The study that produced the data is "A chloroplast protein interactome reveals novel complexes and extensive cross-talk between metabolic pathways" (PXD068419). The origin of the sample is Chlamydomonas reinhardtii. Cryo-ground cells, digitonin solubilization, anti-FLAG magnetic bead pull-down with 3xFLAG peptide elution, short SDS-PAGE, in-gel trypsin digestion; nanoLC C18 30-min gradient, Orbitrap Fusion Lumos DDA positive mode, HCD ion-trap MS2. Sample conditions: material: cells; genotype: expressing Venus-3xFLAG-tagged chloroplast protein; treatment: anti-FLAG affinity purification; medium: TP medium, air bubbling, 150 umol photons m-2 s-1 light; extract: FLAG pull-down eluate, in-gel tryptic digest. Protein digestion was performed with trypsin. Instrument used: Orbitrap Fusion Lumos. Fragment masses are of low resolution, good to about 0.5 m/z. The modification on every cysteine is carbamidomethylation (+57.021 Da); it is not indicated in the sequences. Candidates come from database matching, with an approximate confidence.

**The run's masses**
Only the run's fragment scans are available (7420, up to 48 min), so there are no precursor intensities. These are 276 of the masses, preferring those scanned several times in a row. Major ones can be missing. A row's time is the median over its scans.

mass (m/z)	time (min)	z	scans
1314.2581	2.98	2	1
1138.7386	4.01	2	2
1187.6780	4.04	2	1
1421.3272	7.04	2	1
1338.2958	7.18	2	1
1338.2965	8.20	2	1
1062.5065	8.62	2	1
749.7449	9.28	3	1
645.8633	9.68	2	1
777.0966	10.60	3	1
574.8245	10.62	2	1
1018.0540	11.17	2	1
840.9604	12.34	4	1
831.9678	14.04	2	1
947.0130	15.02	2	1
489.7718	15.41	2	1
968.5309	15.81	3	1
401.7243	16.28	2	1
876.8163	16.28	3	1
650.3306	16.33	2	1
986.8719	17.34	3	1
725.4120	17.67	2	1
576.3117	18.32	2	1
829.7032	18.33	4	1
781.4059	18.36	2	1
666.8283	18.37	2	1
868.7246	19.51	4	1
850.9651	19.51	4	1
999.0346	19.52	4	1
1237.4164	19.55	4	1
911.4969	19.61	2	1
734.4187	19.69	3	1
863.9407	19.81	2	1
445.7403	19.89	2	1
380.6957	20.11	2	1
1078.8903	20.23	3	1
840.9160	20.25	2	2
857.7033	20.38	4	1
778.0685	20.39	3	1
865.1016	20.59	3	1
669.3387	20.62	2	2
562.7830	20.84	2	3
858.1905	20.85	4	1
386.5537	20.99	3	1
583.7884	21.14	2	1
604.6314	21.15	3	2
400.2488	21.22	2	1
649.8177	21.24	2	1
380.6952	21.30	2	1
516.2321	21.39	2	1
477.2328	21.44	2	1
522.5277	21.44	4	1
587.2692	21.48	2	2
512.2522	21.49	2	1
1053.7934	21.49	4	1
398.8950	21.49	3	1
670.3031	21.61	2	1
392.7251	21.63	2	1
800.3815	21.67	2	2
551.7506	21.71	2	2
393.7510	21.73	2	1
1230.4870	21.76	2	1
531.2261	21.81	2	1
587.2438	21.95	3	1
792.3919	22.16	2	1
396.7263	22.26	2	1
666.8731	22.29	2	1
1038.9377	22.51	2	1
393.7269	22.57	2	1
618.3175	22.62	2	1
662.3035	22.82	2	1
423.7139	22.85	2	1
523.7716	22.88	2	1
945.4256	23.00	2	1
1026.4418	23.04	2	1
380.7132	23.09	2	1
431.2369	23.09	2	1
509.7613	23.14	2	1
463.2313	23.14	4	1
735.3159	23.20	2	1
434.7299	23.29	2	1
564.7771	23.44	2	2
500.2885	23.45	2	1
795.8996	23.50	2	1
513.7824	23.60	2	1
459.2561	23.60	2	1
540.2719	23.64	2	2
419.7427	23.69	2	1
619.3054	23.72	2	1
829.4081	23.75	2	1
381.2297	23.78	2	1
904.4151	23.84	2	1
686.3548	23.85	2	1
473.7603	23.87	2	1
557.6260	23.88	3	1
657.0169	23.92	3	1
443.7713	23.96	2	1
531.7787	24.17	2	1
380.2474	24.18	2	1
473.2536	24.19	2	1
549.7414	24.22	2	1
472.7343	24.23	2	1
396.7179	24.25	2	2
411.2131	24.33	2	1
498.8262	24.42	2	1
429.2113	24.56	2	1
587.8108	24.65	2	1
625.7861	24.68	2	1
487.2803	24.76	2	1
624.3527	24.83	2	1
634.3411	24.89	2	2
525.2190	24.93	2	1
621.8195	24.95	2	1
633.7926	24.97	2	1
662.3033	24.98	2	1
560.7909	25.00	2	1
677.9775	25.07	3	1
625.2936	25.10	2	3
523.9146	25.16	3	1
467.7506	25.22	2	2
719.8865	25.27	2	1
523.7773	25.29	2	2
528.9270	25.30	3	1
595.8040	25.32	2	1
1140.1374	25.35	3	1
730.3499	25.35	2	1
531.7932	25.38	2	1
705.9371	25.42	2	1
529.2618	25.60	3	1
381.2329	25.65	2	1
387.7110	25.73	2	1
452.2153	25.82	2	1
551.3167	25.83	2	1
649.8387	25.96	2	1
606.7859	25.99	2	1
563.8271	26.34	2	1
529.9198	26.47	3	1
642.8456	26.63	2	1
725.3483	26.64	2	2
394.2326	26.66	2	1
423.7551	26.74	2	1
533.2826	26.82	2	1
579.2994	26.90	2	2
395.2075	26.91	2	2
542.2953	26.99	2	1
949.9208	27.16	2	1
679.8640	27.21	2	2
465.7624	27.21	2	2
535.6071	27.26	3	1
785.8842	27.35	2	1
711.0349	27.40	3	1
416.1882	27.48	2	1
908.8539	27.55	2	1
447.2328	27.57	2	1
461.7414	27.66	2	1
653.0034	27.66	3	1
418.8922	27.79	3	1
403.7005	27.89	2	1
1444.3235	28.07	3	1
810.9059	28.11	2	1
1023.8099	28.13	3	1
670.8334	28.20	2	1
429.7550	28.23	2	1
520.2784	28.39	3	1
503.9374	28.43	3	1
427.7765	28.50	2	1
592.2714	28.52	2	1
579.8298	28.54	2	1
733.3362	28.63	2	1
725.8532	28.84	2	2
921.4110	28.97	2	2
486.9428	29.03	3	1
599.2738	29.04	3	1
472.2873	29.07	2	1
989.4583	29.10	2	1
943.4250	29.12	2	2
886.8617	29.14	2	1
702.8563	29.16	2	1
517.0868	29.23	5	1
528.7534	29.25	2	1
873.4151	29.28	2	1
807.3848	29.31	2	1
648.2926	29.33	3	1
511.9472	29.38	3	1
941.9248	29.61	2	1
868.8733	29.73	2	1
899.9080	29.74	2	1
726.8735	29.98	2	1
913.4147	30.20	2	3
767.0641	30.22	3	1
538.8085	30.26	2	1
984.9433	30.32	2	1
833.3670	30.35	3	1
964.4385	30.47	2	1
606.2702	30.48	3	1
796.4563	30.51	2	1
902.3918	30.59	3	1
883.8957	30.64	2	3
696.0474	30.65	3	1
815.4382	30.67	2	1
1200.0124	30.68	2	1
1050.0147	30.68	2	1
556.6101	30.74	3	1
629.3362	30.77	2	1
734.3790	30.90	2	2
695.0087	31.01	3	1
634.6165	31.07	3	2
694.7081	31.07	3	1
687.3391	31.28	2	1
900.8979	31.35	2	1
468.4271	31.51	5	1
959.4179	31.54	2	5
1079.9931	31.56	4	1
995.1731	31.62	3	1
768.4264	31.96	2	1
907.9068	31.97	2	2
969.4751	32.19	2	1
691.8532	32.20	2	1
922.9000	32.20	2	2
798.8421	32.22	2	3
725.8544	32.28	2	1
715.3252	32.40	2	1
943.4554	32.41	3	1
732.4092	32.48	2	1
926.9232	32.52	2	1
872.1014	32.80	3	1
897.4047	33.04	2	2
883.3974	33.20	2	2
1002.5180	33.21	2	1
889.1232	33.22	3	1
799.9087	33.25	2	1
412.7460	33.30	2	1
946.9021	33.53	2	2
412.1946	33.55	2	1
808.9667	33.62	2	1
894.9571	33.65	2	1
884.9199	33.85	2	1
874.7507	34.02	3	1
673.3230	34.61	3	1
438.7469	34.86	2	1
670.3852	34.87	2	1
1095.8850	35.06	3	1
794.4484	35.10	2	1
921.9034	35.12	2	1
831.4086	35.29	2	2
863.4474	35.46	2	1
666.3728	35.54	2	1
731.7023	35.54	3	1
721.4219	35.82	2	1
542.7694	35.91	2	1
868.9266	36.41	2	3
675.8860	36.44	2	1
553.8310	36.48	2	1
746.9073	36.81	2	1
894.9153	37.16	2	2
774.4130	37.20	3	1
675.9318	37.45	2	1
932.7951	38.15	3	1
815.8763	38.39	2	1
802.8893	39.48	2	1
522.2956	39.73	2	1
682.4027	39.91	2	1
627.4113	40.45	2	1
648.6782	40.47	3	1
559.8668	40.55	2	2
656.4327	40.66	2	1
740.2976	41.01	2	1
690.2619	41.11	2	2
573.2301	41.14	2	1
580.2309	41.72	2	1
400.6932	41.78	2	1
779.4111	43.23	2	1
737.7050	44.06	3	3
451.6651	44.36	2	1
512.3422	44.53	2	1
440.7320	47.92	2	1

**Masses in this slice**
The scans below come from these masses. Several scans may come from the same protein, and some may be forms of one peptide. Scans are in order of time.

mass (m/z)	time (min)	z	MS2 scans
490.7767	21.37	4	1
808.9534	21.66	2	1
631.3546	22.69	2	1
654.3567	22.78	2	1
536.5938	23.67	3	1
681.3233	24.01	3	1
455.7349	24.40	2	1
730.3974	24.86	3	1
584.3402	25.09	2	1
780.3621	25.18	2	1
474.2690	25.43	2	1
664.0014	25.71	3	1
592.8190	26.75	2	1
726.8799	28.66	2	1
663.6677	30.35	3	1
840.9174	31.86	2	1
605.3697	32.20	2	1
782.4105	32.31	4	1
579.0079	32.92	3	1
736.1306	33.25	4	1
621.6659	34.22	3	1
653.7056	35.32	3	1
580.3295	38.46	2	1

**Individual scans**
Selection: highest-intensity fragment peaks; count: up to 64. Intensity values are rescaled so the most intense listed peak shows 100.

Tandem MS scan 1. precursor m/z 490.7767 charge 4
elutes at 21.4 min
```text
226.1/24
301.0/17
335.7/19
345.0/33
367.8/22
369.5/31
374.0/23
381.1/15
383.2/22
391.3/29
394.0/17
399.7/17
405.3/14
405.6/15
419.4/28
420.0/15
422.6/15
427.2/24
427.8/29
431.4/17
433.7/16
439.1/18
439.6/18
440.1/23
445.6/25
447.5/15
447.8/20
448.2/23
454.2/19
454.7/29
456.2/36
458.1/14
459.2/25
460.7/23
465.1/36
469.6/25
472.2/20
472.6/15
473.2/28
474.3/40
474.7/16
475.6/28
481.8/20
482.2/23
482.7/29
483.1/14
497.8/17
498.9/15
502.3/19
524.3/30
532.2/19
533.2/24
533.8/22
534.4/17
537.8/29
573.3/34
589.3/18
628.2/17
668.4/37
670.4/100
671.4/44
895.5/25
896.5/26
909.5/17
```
What each peak is:
482.7,b10++
502.3,y4
573.3,y5
668.4,b7
670.4,y6
671.4,y6 M+1
895.5,y8
Peptide: AGSKRPAPAQTPQPAKAQR
Confidence in the match: 0.99
From: Nucleoplasmin-like domain-containing protein (CHLRE_12g551050v5, A0A2K3D658)

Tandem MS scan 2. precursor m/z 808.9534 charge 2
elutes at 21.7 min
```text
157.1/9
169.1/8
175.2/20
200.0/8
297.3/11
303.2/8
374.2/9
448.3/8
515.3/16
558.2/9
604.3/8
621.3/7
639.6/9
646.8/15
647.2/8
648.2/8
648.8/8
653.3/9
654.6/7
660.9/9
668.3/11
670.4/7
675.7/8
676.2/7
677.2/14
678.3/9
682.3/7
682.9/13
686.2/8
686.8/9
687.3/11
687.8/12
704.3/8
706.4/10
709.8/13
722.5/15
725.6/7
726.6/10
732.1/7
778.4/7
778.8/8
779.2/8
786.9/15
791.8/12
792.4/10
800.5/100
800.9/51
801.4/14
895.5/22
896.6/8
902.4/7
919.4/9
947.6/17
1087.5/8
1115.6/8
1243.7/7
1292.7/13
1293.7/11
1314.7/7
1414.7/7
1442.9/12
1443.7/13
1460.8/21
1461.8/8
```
What each peak is:
157.1,y1-H2O
175.2,y1
297.3,a3
303.2,y2
374.2,y3
448.3,y8++
604.3,b6-NH3
621.3,b6
647.2,y12++
653.3,y6-NH3
670.4,y6
682.3,y13++
704.3,b7-H2O
722.5,b7
800.9,precursor-NH3++
895.5,y8
896.6,y8 M+1
947.6,b9
1115.6,b11
1243.7,b12
1292.7,y12
1293.7,y12 M+1
1314.7,b13
1442.9,b14
1460.8,y14
1461.8,y14 M+1
Peptide: RPAPAQTPQPAKAQR
Confidence in the match: 0.99
From: Nucleoplasmin-like domain-containing protein (CHLRE_12g551050v5, A0A2K3D658)

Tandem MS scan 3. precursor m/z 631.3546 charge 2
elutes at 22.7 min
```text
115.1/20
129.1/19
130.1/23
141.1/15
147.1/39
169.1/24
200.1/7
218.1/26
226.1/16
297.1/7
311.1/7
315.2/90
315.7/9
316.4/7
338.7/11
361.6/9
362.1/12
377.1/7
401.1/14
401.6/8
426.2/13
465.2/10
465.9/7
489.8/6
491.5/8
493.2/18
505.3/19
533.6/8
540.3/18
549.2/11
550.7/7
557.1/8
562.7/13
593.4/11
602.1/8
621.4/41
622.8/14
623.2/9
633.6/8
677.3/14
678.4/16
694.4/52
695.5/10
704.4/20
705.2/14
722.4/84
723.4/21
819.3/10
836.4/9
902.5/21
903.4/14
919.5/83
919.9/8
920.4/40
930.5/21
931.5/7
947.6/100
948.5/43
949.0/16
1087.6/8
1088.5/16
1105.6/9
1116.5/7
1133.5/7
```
Relative to scan 2, the neutral mass is about 355.20 Da lighter. Shared peaks include scan 2's b6, b7 and b9. Moved by the same mass: that scan's y6 to 315.2 (y3 here), y8 to 540.3 (y5 here), y14 to 1105.6 (y11 here).
What each peak is:
129.1,a1 or y1-H2O
130.1,y1-NH3
147.1,y1
200.1,y2-H2O
218.1,y2
226.1,a2
315.2,y3
426.2,y4-NH3
465.2,a5 or b9-H2O++
493.2,b5
505.3,y10++
540.3,y5
593.4,a6
621.4,b6
694.4,a7
704.4,b7-H2O
722.4,b7
723.4,b7 M+1
819.3,b8
919.5,a9 or y9-H2O
930.5,b9-NH3
931.5,b9-NH3 M+1
947.6,b9
948.5,b9 M+1
1088.5,y11-NH3
1105.6,y11
Peptide: RPAPAQTPQPAK
Confidence in the match: 0.99
From: Nucleoplasmin-like domain-containing protein (CHLRE_12g551050v5, A0A2K3D658)

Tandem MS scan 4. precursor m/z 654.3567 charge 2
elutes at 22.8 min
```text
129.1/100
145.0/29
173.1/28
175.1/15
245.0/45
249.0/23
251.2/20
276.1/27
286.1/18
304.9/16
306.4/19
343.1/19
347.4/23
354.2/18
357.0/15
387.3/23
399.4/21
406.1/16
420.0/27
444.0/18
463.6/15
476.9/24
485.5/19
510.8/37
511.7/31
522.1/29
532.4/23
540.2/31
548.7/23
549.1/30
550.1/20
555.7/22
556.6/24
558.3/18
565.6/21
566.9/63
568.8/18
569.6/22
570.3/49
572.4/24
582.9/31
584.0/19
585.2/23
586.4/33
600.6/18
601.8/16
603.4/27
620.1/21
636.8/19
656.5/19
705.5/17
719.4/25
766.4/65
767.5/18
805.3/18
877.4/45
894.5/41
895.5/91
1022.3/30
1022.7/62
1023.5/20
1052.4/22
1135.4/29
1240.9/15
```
What each peak is:
173.1,b2
175.1,y1
276.1,y2
286.1,b3
603.4,y5
705.5,b6
766.4,y6
767.5,y6 M+1
894.5,y7
1022.7,y8
1023.5,y8 M+1
Peptide: TAIKQYQQATR
Confidence in the match: 0.99
From: Geranylgeranyl diphosphate reductase, chloroplastic (CHLRE_01g050950v5, A8HNE8)

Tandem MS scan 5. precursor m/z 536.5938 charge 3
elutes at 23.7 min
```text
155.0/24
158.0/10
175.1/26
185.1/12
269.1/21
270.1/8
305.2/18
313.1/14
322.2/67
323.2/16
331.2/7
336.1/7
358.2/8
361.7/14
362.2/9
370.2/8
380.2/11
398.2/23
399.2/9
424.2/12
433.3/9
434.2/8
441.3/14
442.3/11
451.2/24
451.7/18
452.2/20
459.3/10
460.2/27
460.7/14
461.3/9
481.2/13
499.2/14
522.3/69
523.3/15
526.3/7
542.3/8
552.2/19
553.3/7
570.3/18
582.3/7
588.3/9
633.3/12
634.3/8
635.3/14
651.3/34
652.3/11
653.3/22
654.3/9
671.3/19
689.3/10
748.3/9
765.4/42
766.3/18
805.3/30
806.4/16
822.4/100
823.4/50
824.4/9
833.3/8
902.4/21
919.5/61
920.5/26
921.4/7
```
What each peak is:
175.1,y1
305.2,y2-NH3
322.2,y2
331.2,a3
336.1,b7-H2O++
398.2,b4-H2O
433.3,y3-H2O
451.2,y3
460.7,y8++
499.2,b5-H2O
522.3,y4
523.3,y4 M+1
570.3,b6-H2O or b12-H2O++
588.3,b6
651.3,y5
652.3,y5 M+1
689.3,b7 or y13++
748.3,y6-NH3
765.4,y6
766.3,y6 M+1
805.3,y7-NH3
806.4,y7-NH3 M+1
822.4,y7
823.4,y7 M+1
902.4,y8-NH3
919.5,y8
920.5,y8 M+1
Peptide: ETKGTATPGNEAEFR
Confidence in the match: 0.99
From: Nucleoplasmin-like domain-containing protein (CHLRE_12g551050v5, A0A2K3D658)

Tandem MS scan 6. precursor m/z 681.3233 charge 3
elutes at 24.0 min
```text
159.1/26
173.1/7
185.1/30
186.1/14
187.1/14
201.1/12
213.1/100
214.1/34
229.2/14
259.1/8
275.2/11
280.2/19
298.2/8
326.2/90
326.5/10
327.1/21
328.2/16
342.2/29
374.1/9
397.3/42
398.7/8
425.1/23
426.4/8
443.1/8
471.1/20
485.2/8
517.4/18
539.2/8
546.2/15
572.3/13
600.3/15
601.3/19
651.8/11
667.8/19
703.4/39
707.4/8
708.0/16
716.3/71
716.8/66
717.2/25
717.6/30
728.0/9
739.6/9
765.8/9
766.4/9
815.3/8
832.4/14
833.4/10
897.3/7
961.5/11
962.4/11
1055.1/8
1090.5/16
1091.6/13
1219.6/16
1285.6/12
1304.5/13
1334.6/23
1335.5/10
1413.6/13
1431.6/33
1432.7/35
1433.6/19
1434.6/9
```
What each peak is:
159.1,a2
187.1,b2
259.1,y5++
275.2,y2
517.4,y5
546.2,y10++
601.3,y11-H2O++
667.8,y12++
703.4,y7
707.4,y13-H2O++
716.3,y13++
765.8,y14++
815.3,y8-NH3
832.4,y8
833.4,y8 M+1
961.5,y9
1090.5,y10
1091.6,y10 M+1
1219.6,y11
1334.6,y12
1335.5,y12 M+1
1431.6,y13
1432.7,y13 M+1
Peptide: ADPDLVPDEEEEGEGGKKK
Confidence in the match: 0.99
From: Uncharacterized protein (CHLRE_09g389150v5, A0A2K3DDM6)

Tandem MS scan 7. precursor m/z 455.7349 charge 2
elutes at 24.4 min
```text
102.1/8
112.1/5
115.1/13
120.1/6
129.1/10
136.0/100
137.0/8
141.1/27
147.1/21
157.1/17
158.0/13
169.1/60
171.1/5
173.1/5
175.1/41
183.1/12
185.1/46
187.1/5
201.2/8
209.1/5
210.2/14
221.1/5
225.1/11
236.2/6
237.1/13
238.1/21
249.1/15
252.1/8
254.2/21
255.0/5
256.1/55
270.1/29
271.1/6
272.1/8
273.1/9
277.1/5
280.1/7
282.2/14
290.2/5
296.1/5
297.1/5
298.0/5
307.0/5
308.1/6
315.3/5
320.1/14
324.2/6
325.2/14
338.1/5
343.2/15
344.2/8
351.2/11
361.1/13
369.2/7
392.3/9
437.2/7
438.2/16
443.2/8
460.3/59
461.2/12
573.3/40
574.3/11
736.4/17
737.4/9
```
What each peak is:
136.0,Y immonium
147.1,a2
157.1,b2-H2O or y1-H2O
175.1,y1 or b2
272.1,y2-H2O
273.1,y2-NH3
290.2,y2
320.1,b3-H2O
338.1,b3
343.2,y3-H2O
361.1,y3
460.3,y4
461.2,y4 M+1
573.3,y5
574.3,y5 M+1
736.4,y6
737.4,y6 M+1
Peptide: SSYIVADR
Confidence in the match: 0.99
From: Uncharacterized protein (CHLRE_08g368800v5, A0A2K3DH42)

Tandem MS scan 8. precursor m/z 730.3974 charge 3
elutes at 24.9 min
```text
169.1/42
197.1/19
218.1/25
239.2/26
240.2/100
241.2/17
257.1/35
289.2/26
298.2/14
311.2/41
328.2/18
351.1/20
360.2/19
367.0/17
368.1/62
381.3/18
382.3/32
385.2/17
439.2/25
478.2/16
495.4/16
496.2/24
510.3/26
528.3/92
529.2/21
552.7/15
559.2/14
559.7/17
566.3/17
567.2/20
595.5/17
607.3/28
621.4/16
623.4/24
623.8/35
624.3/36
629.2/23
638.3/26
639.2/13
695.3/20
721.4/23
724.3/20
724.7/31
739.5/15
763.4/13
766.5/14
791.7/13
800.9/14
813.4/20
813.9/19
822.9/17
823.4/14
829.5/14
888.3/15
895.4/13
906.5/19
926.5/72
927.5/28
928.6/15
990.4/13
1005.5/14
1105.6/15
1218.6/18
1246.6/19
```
What each peak is:
218.1,y2
239.2,b2-H2O
240.2,b2-NH3
257.1,b2
289.2,y3
360.2,y4
368.1,b3-NH3
385.2,b3
496.2,b4-NH3
528.3,y6
529.2,y6 M+1
623.4,b11-H2O++ or b5-H2O
624.3,b5-NH3
629.2,y7
695.3,b6-NH3
721.4,b13-H2O++
724.7,precursor-H2O+++
739.5,y15++
829.5,y9
906.5,b17-H2O++
926.5,y10
927.5,y10 M+1
Peptide: QQQQQAGPRQIPVTTPAAAAK
Confidence in the match: 0.99
From: Nucleoplasmin-like domain-containing protein (CHLRE_12g551050v5, A0A2K3D658)

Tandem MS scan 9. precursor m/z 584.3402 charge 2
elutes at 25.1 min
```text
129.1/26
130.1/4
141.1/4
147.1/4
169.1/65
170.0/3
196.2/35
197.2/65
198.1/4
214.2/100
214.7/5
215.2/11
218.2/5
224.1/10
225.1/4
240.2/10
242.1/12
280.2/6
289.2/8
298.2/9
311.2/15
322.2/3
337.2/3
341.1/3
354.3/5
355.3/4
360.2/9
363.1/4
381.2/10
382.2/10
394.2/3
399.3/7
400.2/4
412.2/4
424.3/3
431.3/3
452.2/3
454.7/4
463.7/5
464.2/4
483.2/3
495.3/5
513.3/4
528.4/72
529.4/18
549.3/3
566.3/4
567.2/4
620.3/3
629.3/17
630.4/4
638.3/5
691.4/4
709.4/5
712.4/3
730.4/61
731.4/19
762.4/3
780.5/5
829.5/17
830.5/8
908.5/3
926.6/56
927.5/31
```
Against scan 8, the neutral mass is about 1021.50 Da lighter. Recurring here: that scan's y2, y3, y4, y6, y7, y9 and y10.
What each peak is:
129.1,y1-H2O
147.1,y1
214.2,a2
218.2,y2
224.1,b2-H2O
242.1,b2
289.2,y3
311.2,a3
322.2,b3-NH3
360.2,y4
431.3,y5
463.7,y10++
528.4,y6
529.4,y6 M+1
629.3,y7
630.4,y7 M+1
712.4,y8-H2O
730.4,y8
731.4,y8 M+1
780.5,a8
829.5,y9
830.5,y9 M+1
908.5,y10-H2O
926.6,y10
927.5,y10 M+1
Peptide: QIPVTTPAAAAK
Confidence in the match: 0.99
From: Nucleoplasmin-like domain-containing protein (CHLRE_12g551050v5, A0A2K3D658)

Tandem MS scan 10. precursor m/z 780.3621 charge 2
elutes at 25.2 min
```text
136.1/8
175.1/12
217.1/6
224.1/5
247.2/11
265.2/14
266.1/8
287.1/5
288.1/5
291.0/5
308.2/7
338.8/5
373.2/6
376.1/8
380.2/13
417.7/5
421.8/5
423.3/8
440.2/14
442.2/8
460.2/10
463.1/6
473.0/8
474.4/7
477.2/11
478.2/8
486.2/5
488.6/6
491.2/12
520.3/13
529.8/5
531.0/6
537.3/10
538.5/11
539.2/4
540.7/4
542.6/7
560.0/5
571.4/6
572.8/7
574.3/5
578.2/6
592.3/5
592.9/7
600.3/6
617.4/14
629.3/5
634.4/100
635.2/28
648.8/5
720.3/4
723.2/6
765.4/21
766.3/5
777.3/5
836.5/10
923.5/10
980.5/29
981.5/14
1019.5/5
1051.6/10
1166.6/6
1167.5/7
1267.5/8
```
What each peak is:
136.1,Y immonium
175.1,y1
265.2,a2
376.1,b3-H2O
423.3,y4-NH3
440.2,y4
491.2,b4-H2O
520.3,y5-NH3
537.3,y5
617.4,y6-NH3
634.4,y6
635.2,y6 M+1
765.4,y7
766.3,y7 M+1
777.3,b8-H2O
836.5,y8
923.5,y9
980.5,y10
981.5,y10 M+1
1051.6,y11
1166.6,y12
1267.5,y13
Peptide: EYTDAGSAMPPPPAR
Confidence in the match: 0.99
From: Uncharacterized protein (CHLRE_09g389150v5, A0A2K3DDM6)

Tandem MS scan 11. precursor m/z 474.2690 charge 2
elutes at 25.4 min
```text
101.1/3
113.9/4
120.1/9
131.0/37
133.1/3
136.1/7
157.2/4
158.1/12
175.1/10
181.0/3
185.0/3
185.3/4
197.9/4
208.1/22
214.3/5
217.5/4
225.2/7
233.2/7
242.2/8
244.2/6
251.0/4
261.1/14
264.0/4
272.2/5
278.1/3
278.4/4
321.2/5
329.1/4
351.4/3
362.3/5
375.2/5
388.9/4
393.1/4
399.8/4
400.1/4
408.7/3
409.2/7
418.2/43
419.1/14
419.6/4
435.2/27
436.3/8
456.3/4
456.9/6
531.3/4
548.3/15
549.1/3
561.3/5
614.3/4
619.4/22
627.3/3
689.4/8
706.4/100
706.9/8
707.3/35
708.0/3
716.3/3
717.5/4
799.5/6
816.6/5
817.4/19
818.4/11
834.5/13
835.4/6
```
What each peak is:
136.1,Y immonium
157.2,y1-H2O
158.1,y1-NH3
175.1,y1
225.2,b2-NH3
242.2,b2
321.2,y2-NH3
329.1,b3
418.2,y3-NH3 or y7++
435.2,y3
436.3,y3 M+1
531.3,y4-NH3
548.3,y4
619.4,y5
689.4,y6-NH3
706.4,y6
817.4,y7-NH3
818.4,y7-NH3 M+1
834.5,y7
835.4,y7 M+1
Peptide: IQSALPYR
Confidence in the match: 0.99
From: Uncharacterized protein (CHLRE_09g389150v5, A0A2K3DDM6)

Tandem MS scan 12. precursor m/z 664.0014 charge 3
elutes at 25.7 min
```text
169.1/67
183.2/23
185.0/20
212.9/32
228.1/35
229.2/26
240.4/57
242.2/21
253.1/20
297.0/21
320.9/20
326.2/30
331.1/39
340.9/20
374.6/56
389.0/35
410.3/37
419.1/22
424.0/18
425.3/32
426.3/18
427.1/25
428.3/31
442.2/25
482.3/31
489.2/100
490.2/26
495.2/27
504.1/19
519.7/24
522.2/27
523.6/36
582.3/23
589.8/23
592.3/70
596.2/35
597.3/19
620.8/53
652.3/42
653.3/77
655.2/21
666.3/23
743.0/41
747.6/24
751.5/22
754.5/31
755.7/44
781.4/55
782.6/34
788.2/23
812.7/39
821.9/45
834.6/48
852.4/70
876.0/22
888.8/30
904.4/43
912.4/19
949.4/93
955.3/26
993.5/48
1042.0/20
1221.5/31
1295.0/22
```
What each peak is:
228.1,b2
331.1,y3
428.3,b4
489.2,y5
490.2,y5 M+1
596.2,b6
652.3,y6
666.3,b7-NH3
751.5,b15++
781.4,y7
782.6,y7 M+1
852.4,y8
949.4,y9
Peptide: KVEAPASSVGDPAEYGTGVR
Confidence in the match: 0.90
From: Uncharacterized protein (CHLRE_09g389150v5, A0A2K3DDM6)

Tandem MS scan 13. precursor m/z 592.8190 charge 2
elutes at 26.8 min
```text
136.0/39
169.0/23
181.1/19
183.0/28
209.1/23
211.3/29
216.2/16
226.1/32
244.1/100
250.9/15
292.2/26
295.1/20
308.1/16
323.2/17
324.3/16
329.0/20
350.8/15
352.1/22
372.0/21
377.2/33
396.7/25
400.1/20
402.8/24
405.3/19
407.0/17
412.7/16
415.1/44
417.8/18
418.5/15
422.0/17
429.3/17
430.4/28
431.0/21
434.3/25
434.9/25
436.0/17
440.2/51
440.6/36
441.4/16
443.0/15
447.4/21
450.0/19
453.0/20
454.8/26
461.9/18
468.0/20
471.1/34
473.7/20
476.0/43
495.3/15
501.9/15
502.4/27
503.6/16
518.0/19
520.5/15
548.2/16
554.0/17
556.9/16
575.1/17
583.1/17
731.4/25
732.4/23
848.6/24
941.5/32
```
What each peak is:
136.0,Y immonium
226.1,b2-H2O or y2-H2O
244.1,b2 or y2
323.2,b3-H2O
440.2,y4
731.4,y6
941.5,y8 or b8
Peptide: ENPLYQPVPK
Confidence in the match: 0.90
From: Uncharacterized protein (CHLRE_09g389150v5, A0A2K3DDM6)

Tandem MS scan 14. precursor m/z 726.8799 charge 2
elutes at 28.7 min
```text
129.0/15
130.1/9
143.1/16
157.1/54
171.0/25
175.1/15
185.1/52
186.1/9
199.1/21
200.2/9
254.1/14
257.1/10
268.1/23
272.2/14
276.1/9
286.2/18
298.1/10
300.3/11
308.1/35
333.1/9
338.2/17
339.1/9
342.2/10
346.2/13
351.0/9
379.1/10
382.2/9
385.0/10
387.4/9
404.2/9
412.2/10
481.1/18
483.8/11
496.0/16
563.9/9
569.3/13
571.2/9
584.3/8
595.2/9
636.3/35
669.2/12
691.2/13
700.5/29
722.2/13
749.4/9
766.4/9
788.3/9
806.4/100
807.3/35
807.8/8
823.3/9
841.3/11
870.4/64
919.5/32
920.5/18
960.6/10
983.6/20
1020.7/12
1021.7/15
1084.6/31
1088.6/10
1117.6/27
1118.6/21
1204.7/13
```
What each peak is:
157.1,a2
175.1,y1
185.1,b2
254.1,b3-H2O
272.2,b3
338.2,y2
700.5,y5
870.4,y7
983.6,y8
1084.6,y9
Peptide: ALSPTIGLSQM(ox)YR
Confidence in the match: 0.99
From: Uncharacterized protein (CHLRE_09g389150v5, A0A2K3DDM6)

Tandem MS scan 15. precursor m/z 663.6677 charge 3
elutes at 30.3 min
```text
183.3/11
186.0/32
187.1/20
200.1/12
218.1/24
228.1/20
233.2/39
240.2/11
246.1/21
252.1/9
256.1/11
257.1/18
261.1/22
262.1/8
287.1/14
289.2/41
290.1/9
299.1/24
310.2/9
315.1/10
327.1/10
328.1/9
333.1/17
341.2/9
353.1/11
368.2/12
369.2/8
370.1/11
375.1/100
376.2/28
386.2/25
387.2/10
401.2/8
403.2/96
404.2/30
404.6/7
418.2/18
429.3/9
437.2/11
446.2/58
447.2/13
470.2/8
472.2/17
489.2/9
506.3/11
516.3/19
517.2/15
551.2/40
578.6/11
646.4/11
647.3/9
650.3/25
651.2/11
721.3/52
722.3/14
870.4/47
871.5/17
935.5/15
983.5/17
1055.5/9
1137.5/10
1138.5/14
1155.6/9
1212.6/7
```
What each peak is:
228.1,y2-H2O
246.1,y2
578.6,b11++
650.3,y6
651.2,y6 M+1
721.3,y7
722.3,y7 M+1
870.4,b8
871.5,b8 M+1
935.5,y9
983.5,b9
1155.6,b11
Peptide: VADRVVDDLATIASDSDAR
Confidence in the match: 0.90
From: Pherophorin domain-containing protein (CHLRE_05g238687v5, A0A2K3DT09)

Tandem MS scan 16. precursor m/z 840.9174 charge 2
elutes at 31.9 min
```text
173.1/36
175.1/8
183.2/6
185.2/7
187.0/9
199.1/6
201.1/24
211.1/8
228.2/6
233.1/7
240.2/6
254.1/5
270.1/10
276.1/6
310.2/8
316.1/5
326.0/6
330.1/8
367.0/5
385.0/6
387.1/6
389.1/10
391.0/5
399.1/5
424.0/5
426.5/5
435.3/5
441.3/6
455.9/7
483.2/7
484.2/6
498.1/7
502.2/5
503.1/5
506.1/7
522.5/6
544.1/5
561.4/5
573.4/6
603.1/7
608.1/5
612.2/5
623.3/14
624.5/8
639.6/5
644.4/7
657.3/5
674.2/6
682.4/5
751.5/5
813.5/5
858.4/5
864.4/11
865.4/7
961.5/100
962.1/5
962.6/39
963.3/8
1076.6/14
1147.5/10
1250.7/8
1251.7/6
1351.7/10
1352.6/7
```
What each peak is: -
Peptide: unidentified

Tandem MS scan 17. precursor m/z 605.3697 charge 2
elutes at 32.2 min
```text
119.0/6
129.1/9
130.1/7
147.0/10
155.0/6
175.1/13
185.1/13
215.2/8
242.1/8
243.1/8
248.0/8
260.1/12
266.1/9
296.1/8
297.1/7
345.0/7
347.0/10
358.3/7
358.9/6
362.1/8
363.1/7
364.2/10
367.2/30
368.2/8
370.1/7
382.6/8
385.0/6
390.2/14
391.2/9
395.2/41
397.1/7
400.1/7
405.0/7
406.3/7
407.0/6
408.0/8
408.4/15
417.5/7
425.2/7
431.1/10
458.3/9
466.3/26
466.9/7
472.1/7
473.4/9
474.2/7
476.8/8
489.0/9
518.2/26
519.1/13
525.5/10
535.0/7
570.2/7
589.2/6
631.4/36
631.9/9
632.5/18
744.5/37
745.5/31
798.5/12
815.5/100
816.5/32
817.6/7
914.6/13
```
What each peak is:
155.0,a2
175.1,y1
296.1,b3
367.2,a4
390.2,y3
395.2,b4
408.4,y7++
458.3,y8++
466.3,b5
518.2,y4
631.4,y5
744.5,y6
798.5,y7-NH3
815.5,y7
816.5,y7 M+1
914.6,y8
Peptide: (pyro)-QALVALLKSQR
Confidence in the match: 0.99
From: Nucleoplasmin-like domain-containing protein (CHLRE_12g551050v5, A0A2K3D658)

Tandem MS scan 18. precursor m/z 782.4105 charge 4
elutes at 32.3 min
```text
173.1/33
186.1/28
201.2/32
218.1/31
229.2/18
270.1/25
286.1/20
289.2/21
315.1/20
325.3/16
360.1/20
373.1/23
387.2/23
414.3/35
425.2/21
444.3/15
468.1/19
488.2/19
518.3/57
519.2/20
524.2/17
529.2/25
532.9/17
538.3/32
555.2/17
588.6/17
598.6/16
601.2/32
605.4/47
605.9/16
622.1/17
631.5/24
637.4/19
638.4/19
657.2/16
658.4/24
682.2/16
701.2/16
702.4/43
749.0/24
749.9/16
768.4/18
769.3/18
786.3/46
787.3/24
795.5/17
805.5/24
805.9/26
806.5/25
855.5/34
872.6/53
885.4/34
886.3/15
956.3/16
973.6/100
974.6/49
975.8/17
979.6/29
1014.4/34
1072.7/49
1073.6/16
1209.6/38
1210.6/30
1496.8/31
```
What each peak is:
186.1,b2
201.2,y2-NH3
218.1,y2
289.2,y3
315.1,b3
360.1,y4
414.3,b4
444.3,y5-NH3
518.3,y6
519.2,y6 M+1
529.2,b5
605.4,y13++
631.5,y7
657.2,b6
702.4,y8
749.0,y16++
768.4,b7-H2O
769.3,b7-NH3
786.3,b7
787.3,b7 M+1
805.9,y17++
872.6,y10
885.4,b8
886.3,b8 M+1
973.6,y11
974.6,y11 M+1
1014.4,b9
1072.7,y12
1073.6,y12 M+1
1209.6,y13
1210.6,y13 M+1
1496.8,y16
Peptide: GKEVDQEVESSETVLSSIHVTGLALGTAAAK
Confidence in the match: 0.99
From: Nucleoplasmin-like domain-containing protein (CHLRE_12g551050v5, A0A2K3D658)

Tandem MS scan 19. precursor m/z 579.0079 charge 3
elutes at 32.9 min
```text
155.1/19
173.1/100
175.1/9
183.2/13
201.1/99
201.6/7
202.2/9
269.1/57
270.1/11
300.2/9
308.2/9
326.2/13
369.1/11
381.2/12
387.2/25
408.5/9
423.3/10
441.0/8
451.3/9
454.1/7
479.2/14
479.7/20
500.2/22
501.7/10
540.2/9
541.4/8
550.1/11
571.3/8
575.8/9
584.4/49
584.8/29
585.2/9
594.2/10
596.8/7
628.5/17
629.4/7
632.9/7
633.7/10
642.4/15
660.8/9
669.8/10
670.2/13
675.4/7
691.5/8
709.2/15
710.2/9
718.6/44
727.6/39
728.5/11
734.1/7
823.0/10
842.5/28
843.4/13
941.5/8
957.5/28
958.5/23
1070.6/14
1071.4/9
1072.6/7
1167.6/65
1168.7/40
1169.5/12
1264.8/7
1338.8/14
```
What each peak is:
173.1,a2
175.1,y1
183.2,b2-H2O
201.1,b2
300.2,b3
387.2,y3
454.1,b5
479.2,y8++ or y13+++
500.2,y4
540.2,a6
584.4,y10++
628.5,y5
629.4,y5 M+1
670.2,y12++
718.6,y13++
727.6,y6
728.5,y6 M+1
842.5,y7
843.4,y7 M+1
957.5,y8
1070.6,y9
1167.6,y10
1168.7,y10 M+1
1264.8,y11-NH3
1338.8,y12
Peptide: TVVPGNPLDDVKLLVR
Confidence in the match: 0.99
From: Geranylgeranyl diphosphate reductase, chloroplastic (CHLRE_01g050950v5, A8HNE8)

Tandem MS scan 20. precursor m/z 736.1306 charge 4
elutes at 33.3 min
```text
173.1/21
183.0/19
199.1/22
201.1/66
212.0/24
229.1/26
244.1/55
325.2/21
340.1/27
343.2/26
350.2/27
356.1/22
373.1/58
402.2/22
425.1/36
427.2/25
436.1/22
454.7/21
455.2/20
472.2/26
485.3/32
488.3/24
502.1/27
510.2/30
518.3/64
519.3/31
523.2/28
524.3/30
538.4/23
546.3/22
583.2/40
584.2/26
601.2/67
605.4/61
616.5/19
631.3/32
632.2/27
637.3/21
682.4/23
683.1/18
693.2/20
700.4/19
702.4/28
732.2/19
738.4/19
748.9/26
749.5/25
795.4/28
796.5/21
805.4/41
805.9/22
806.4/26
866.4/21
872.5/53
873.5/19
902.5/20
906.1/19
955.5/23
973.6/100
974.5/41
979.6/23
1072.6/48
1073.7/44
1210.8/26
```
Against scan 18, the neutral mass is about 185.12 Da lighter. The peaks in common include scan 18's y7, y8, y10, y11, y12, y13++, y16++ and y17++. Shifted by that mass: that scan's b4 to 229.1 (b2 here), b6 to 472.2 (b4 here), b7 to 601.2 (b5 here), b8 to 700.4 (b6 here).
What each peak is:
201.1,a2
229.1,b2
343.2,y4-NH3
455.2,b4-NH3
472.2,b4
518.3,y6
583.2,b5-H2O
601.2,b5
605.4,y13++
631.3,y7
682.4,b6-H2O
700.4,b6
702.4,y8
748.9,y16++
805.4,y17++
872.5,y10
873.5,y10 M+1
955.5,y11-H2O
973.6,y11
974.5,y11 M+1
1072.6,y12
Peptide: EVDQEVESSETVLSSIHVTGLALGTAAAK
Confidence in the match: 0.99
From: Nucleoplasmin-like domain-containing protein (CHLRE_12g551050v5, A0A2K3D658)

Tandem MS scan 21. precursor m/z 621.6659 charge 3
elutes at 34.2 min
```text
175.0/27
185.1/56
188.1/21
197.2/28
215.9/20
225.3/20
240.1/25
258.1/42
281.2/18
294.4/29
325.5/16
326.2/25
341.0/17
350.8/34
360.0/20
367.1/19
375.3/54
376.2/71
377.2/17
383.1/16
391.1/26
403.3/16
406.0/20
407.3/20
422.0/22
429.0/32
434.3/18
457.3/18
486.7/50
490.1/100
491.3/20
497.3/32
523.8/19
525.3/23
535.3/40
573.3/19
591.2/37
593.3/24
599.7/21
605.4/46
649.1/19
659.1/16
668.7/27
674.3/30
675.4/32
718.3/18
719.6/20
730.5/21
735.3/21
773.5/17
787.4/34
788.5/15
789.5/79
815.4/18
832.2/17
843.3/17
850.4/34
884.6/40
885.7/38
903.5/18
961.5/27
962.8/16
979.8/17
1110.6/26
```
What each peak is:
185.1,b2
376.2,y3
377.2,y3 M+1
573.3,y10++ or b11++
605.4,b6
718.3,y6
735.3,b14-H2O++
789.5,y7
815.4,b8-H2O
961.5,b9
Peptide: LAVGYTLDQIANDITQK
Confidence in the match: 0.98
From: Carbamoyl phosphate synthase arginine-specific large chain, chloroplastic (CHLRE_08g358580v5, A0A2K3DGA4)

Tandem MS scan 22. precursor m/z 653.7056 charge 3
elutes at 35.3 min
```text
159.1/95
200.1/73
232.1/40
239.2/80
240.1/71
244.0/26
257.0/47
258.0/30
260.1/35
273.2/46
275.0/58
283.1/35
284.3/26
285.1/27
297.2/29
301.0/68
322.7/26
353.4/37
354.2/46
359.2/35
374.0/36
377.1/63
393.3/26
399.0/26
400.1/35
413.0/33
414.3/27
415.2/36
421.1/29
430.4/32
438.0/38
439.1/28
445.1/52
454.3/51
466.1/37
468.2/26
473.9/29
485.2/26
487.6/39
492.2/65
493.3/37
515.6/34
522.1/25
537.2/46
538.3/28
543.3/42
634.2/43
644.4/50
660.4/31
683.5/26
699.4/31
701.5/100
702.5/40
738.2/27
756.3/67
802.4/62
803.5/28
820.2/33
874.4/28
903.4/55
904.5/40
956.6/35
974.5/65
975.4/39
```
What each peak is:
200.1,a2
257.0,a3
285.1,b3
322.7,y6++
359.2,y3
454.3,y4-H2O
487.6,y10++
537.2,y11++
543.3,y5
644.4,y6
683.5,y7-H2O
701.5,y7
702.5,y7 M+1
802.4,y8
803.5,y8 M+1
903.4,y9
904.5,y9 M+1
974.5,y10
975.4,y10 M+1
Peptide: NLGNLGFGLVATTGTALALR
Confidence in the match: 0.99
From: Carbamoyl phosphate synthase arginine-specific large chain, chloroplastic (CHLRE_08g358580v5, A0A2K3DGA4)

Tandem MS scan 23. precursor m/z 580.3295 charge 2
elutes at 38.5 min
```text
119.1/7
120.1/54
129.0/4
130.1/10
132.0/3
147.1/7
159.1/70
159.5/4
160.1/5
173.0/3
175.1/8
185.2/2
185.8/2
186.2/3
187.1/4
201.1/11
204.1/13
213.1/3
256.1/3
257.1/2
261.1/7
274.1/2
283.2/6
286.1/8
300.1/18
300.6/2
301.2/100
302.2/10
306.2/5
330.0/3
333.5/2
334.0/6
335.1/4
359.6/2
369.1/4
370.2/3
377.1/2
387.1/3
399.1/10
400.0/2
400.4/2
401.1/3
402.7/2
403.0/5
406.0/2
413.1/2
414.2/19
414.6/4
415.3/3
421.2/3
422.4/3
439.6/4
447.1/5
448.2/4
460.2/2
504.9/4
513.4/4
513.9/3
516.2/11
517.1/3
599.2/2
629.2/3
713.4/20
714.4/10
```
What each peak is:
120.1,F immonium
130.1,y1-NH3
147.1,y1
159.1,W immonium
187.1,y2-NH3
204.1,y2
261.1,b2
283.2,y3-H2O
301.2,y3
414.2,y4
447.1,b3
513.4,y5
516.2,b4-H2O
517.1,b4-H2O M+1
629.2,b5-H2O
713.4,y7
714.4,y7 M+1
Peptide: (ac)-AFWSIVLPGK
Confidence in the match: 0.99
From: Nucleoplasmin-like domain-containing protein (CHLRE_12g551050v5, A0A2K3D658)

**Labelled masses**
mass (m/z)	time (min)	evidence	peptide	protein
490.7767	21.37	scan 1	AGSKRPAPAQTPQPAKAQR	Nucleoplasmin-like domain-containing protein (A0A2K3D658)
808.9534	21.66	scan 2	RPAPAQTPQPAKAQR	Nucleoplasmin-like domain-containing protein (A0A2K3D658)
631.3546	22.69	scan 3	RPAPAQTPQPAK	Nucleoplasmin-like domain-containing protein (A0A2K3D658)
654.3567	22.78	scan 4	TAIKQYQQATR	Geranylgeranyl diphosphate reductase, chloroplastic (A8HNE8)
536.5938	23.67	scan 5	ETKGTATPGNEAEFR	Nucleoplasmin-like domain-containing protein (A0A2K3D658)
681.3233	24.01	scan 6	ADPDLVPDEEEEGEGGKKK	Uncharacterized protein (A0A2K3DDM6)
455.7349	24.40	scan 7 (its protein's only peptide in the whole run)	SSYIVADR	Uncharacterized protein (A0A2K3DH42) (rests on one peptide)
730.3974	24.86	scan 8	QQQQQAGPRQIPVTTPAAAAK	Nucleoplasmin-like domain-containing protein (A0A2K3D658)
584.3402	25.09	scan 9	QIPVTTPAAAAK	Nucleoplasmin-like domain-containing protein (A0A2K3D658)
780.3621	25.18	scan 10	EYTDAGSAMPPPPAR	Uncharacterized protein (A0A2K3DDM6)
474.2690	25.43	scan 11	IQSALPYR	Uncharacterized protein (A0A2K3DDM6)
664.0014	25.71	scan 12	KVEAPASSVGDPAEYGTGVR	Uncharacterized protein (A0A2K3DDM6)
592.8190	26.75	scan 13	ENPLYQPVPK	Uncharacterized protein (A0A2K3DDM6)
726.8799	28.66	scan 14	ALSPTIGLSQM(ox)YR	Uncharacterized protein (A0A2K3DDM6)
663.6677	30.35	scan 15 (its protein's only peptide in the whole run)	VADRVVDDLATIASDSDAR	Pherophorin domain-containing protein (A0A2K3DT09) (rests on one peptide)
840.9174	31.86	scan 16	no label	-
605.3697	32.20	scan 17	(pyro)-QALVALLKSQR	Nucleoplasmin-like domain-containing protein (A0A2K3D658)
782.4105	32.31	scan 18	GKEVDQEVESSETVLSSIHVTGLALGTAAAK	Nucleoplasmin-like domain-containing protein (A0A2K3D658)
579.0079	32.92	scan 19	TVVPGNPLDDVKLLVR	Geranylgeranyl diphosphate reductase, chloroplastic (A8HNE8)
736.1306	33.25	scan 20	EVDQEVESSETVLSSIHVTGLALGTAAAK	Nucleoplasmin-like domain-containing protein (A0A2K3D658)
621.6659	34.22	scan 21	LAVGYTLDQIANDITQK	Carbamoyl phosphate synthase arginine-specific large chain, chloroplastic (A0A2K3DGA4)
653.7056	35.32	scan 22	NLGNLGFGLVATTGTALALR	Carbamoyl phosphate synthase arginine-specific large chain, chloroplastic (A0A2K3DGA4)
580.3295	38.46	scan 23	(ac)-AFWSIVLPGK	Nucleoplasmin-like domain-containing protein (A0A2K3D658)

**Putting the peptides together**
- Scans 1, 2, 3, 5, 8, 9, 17, 18, 20 and 23: 10 peptides of Nucleoplasmin-like domain-containing protein (CHLRE_12g551050v5, A0A2K3D658). These scans cover residues 2-42, 238-256, 279-299 and 303-328 of its 382 residues.
- Scans 4 and 19: 2 peptides of Geranylgeranyl diphosphate reductase, chloroplastic (CHLRE_01g050950v5, A8HNE8). These scans cover residues 307-317 and 454-469 of its 504 residues.
- Scans 6, 10, 11, 12, 13 and 14: 6 peptides of Uncharacterized protein (CHLRE_09g389150v5, A0A2K3DDM6). These scans cover residues 58-65, 185-197, 289-303, 520-548 and 665-684 of its 1287 residues.
- Scans 21 and 22: 2 peptides of Carbamoyl phosphate synthase arginine-specific large chain, chloroplastic (CHLRE_08g358580v5, A0A2K3DGA4). These scans cover residues 407-423 and 1055-1074 of its 1177 residues.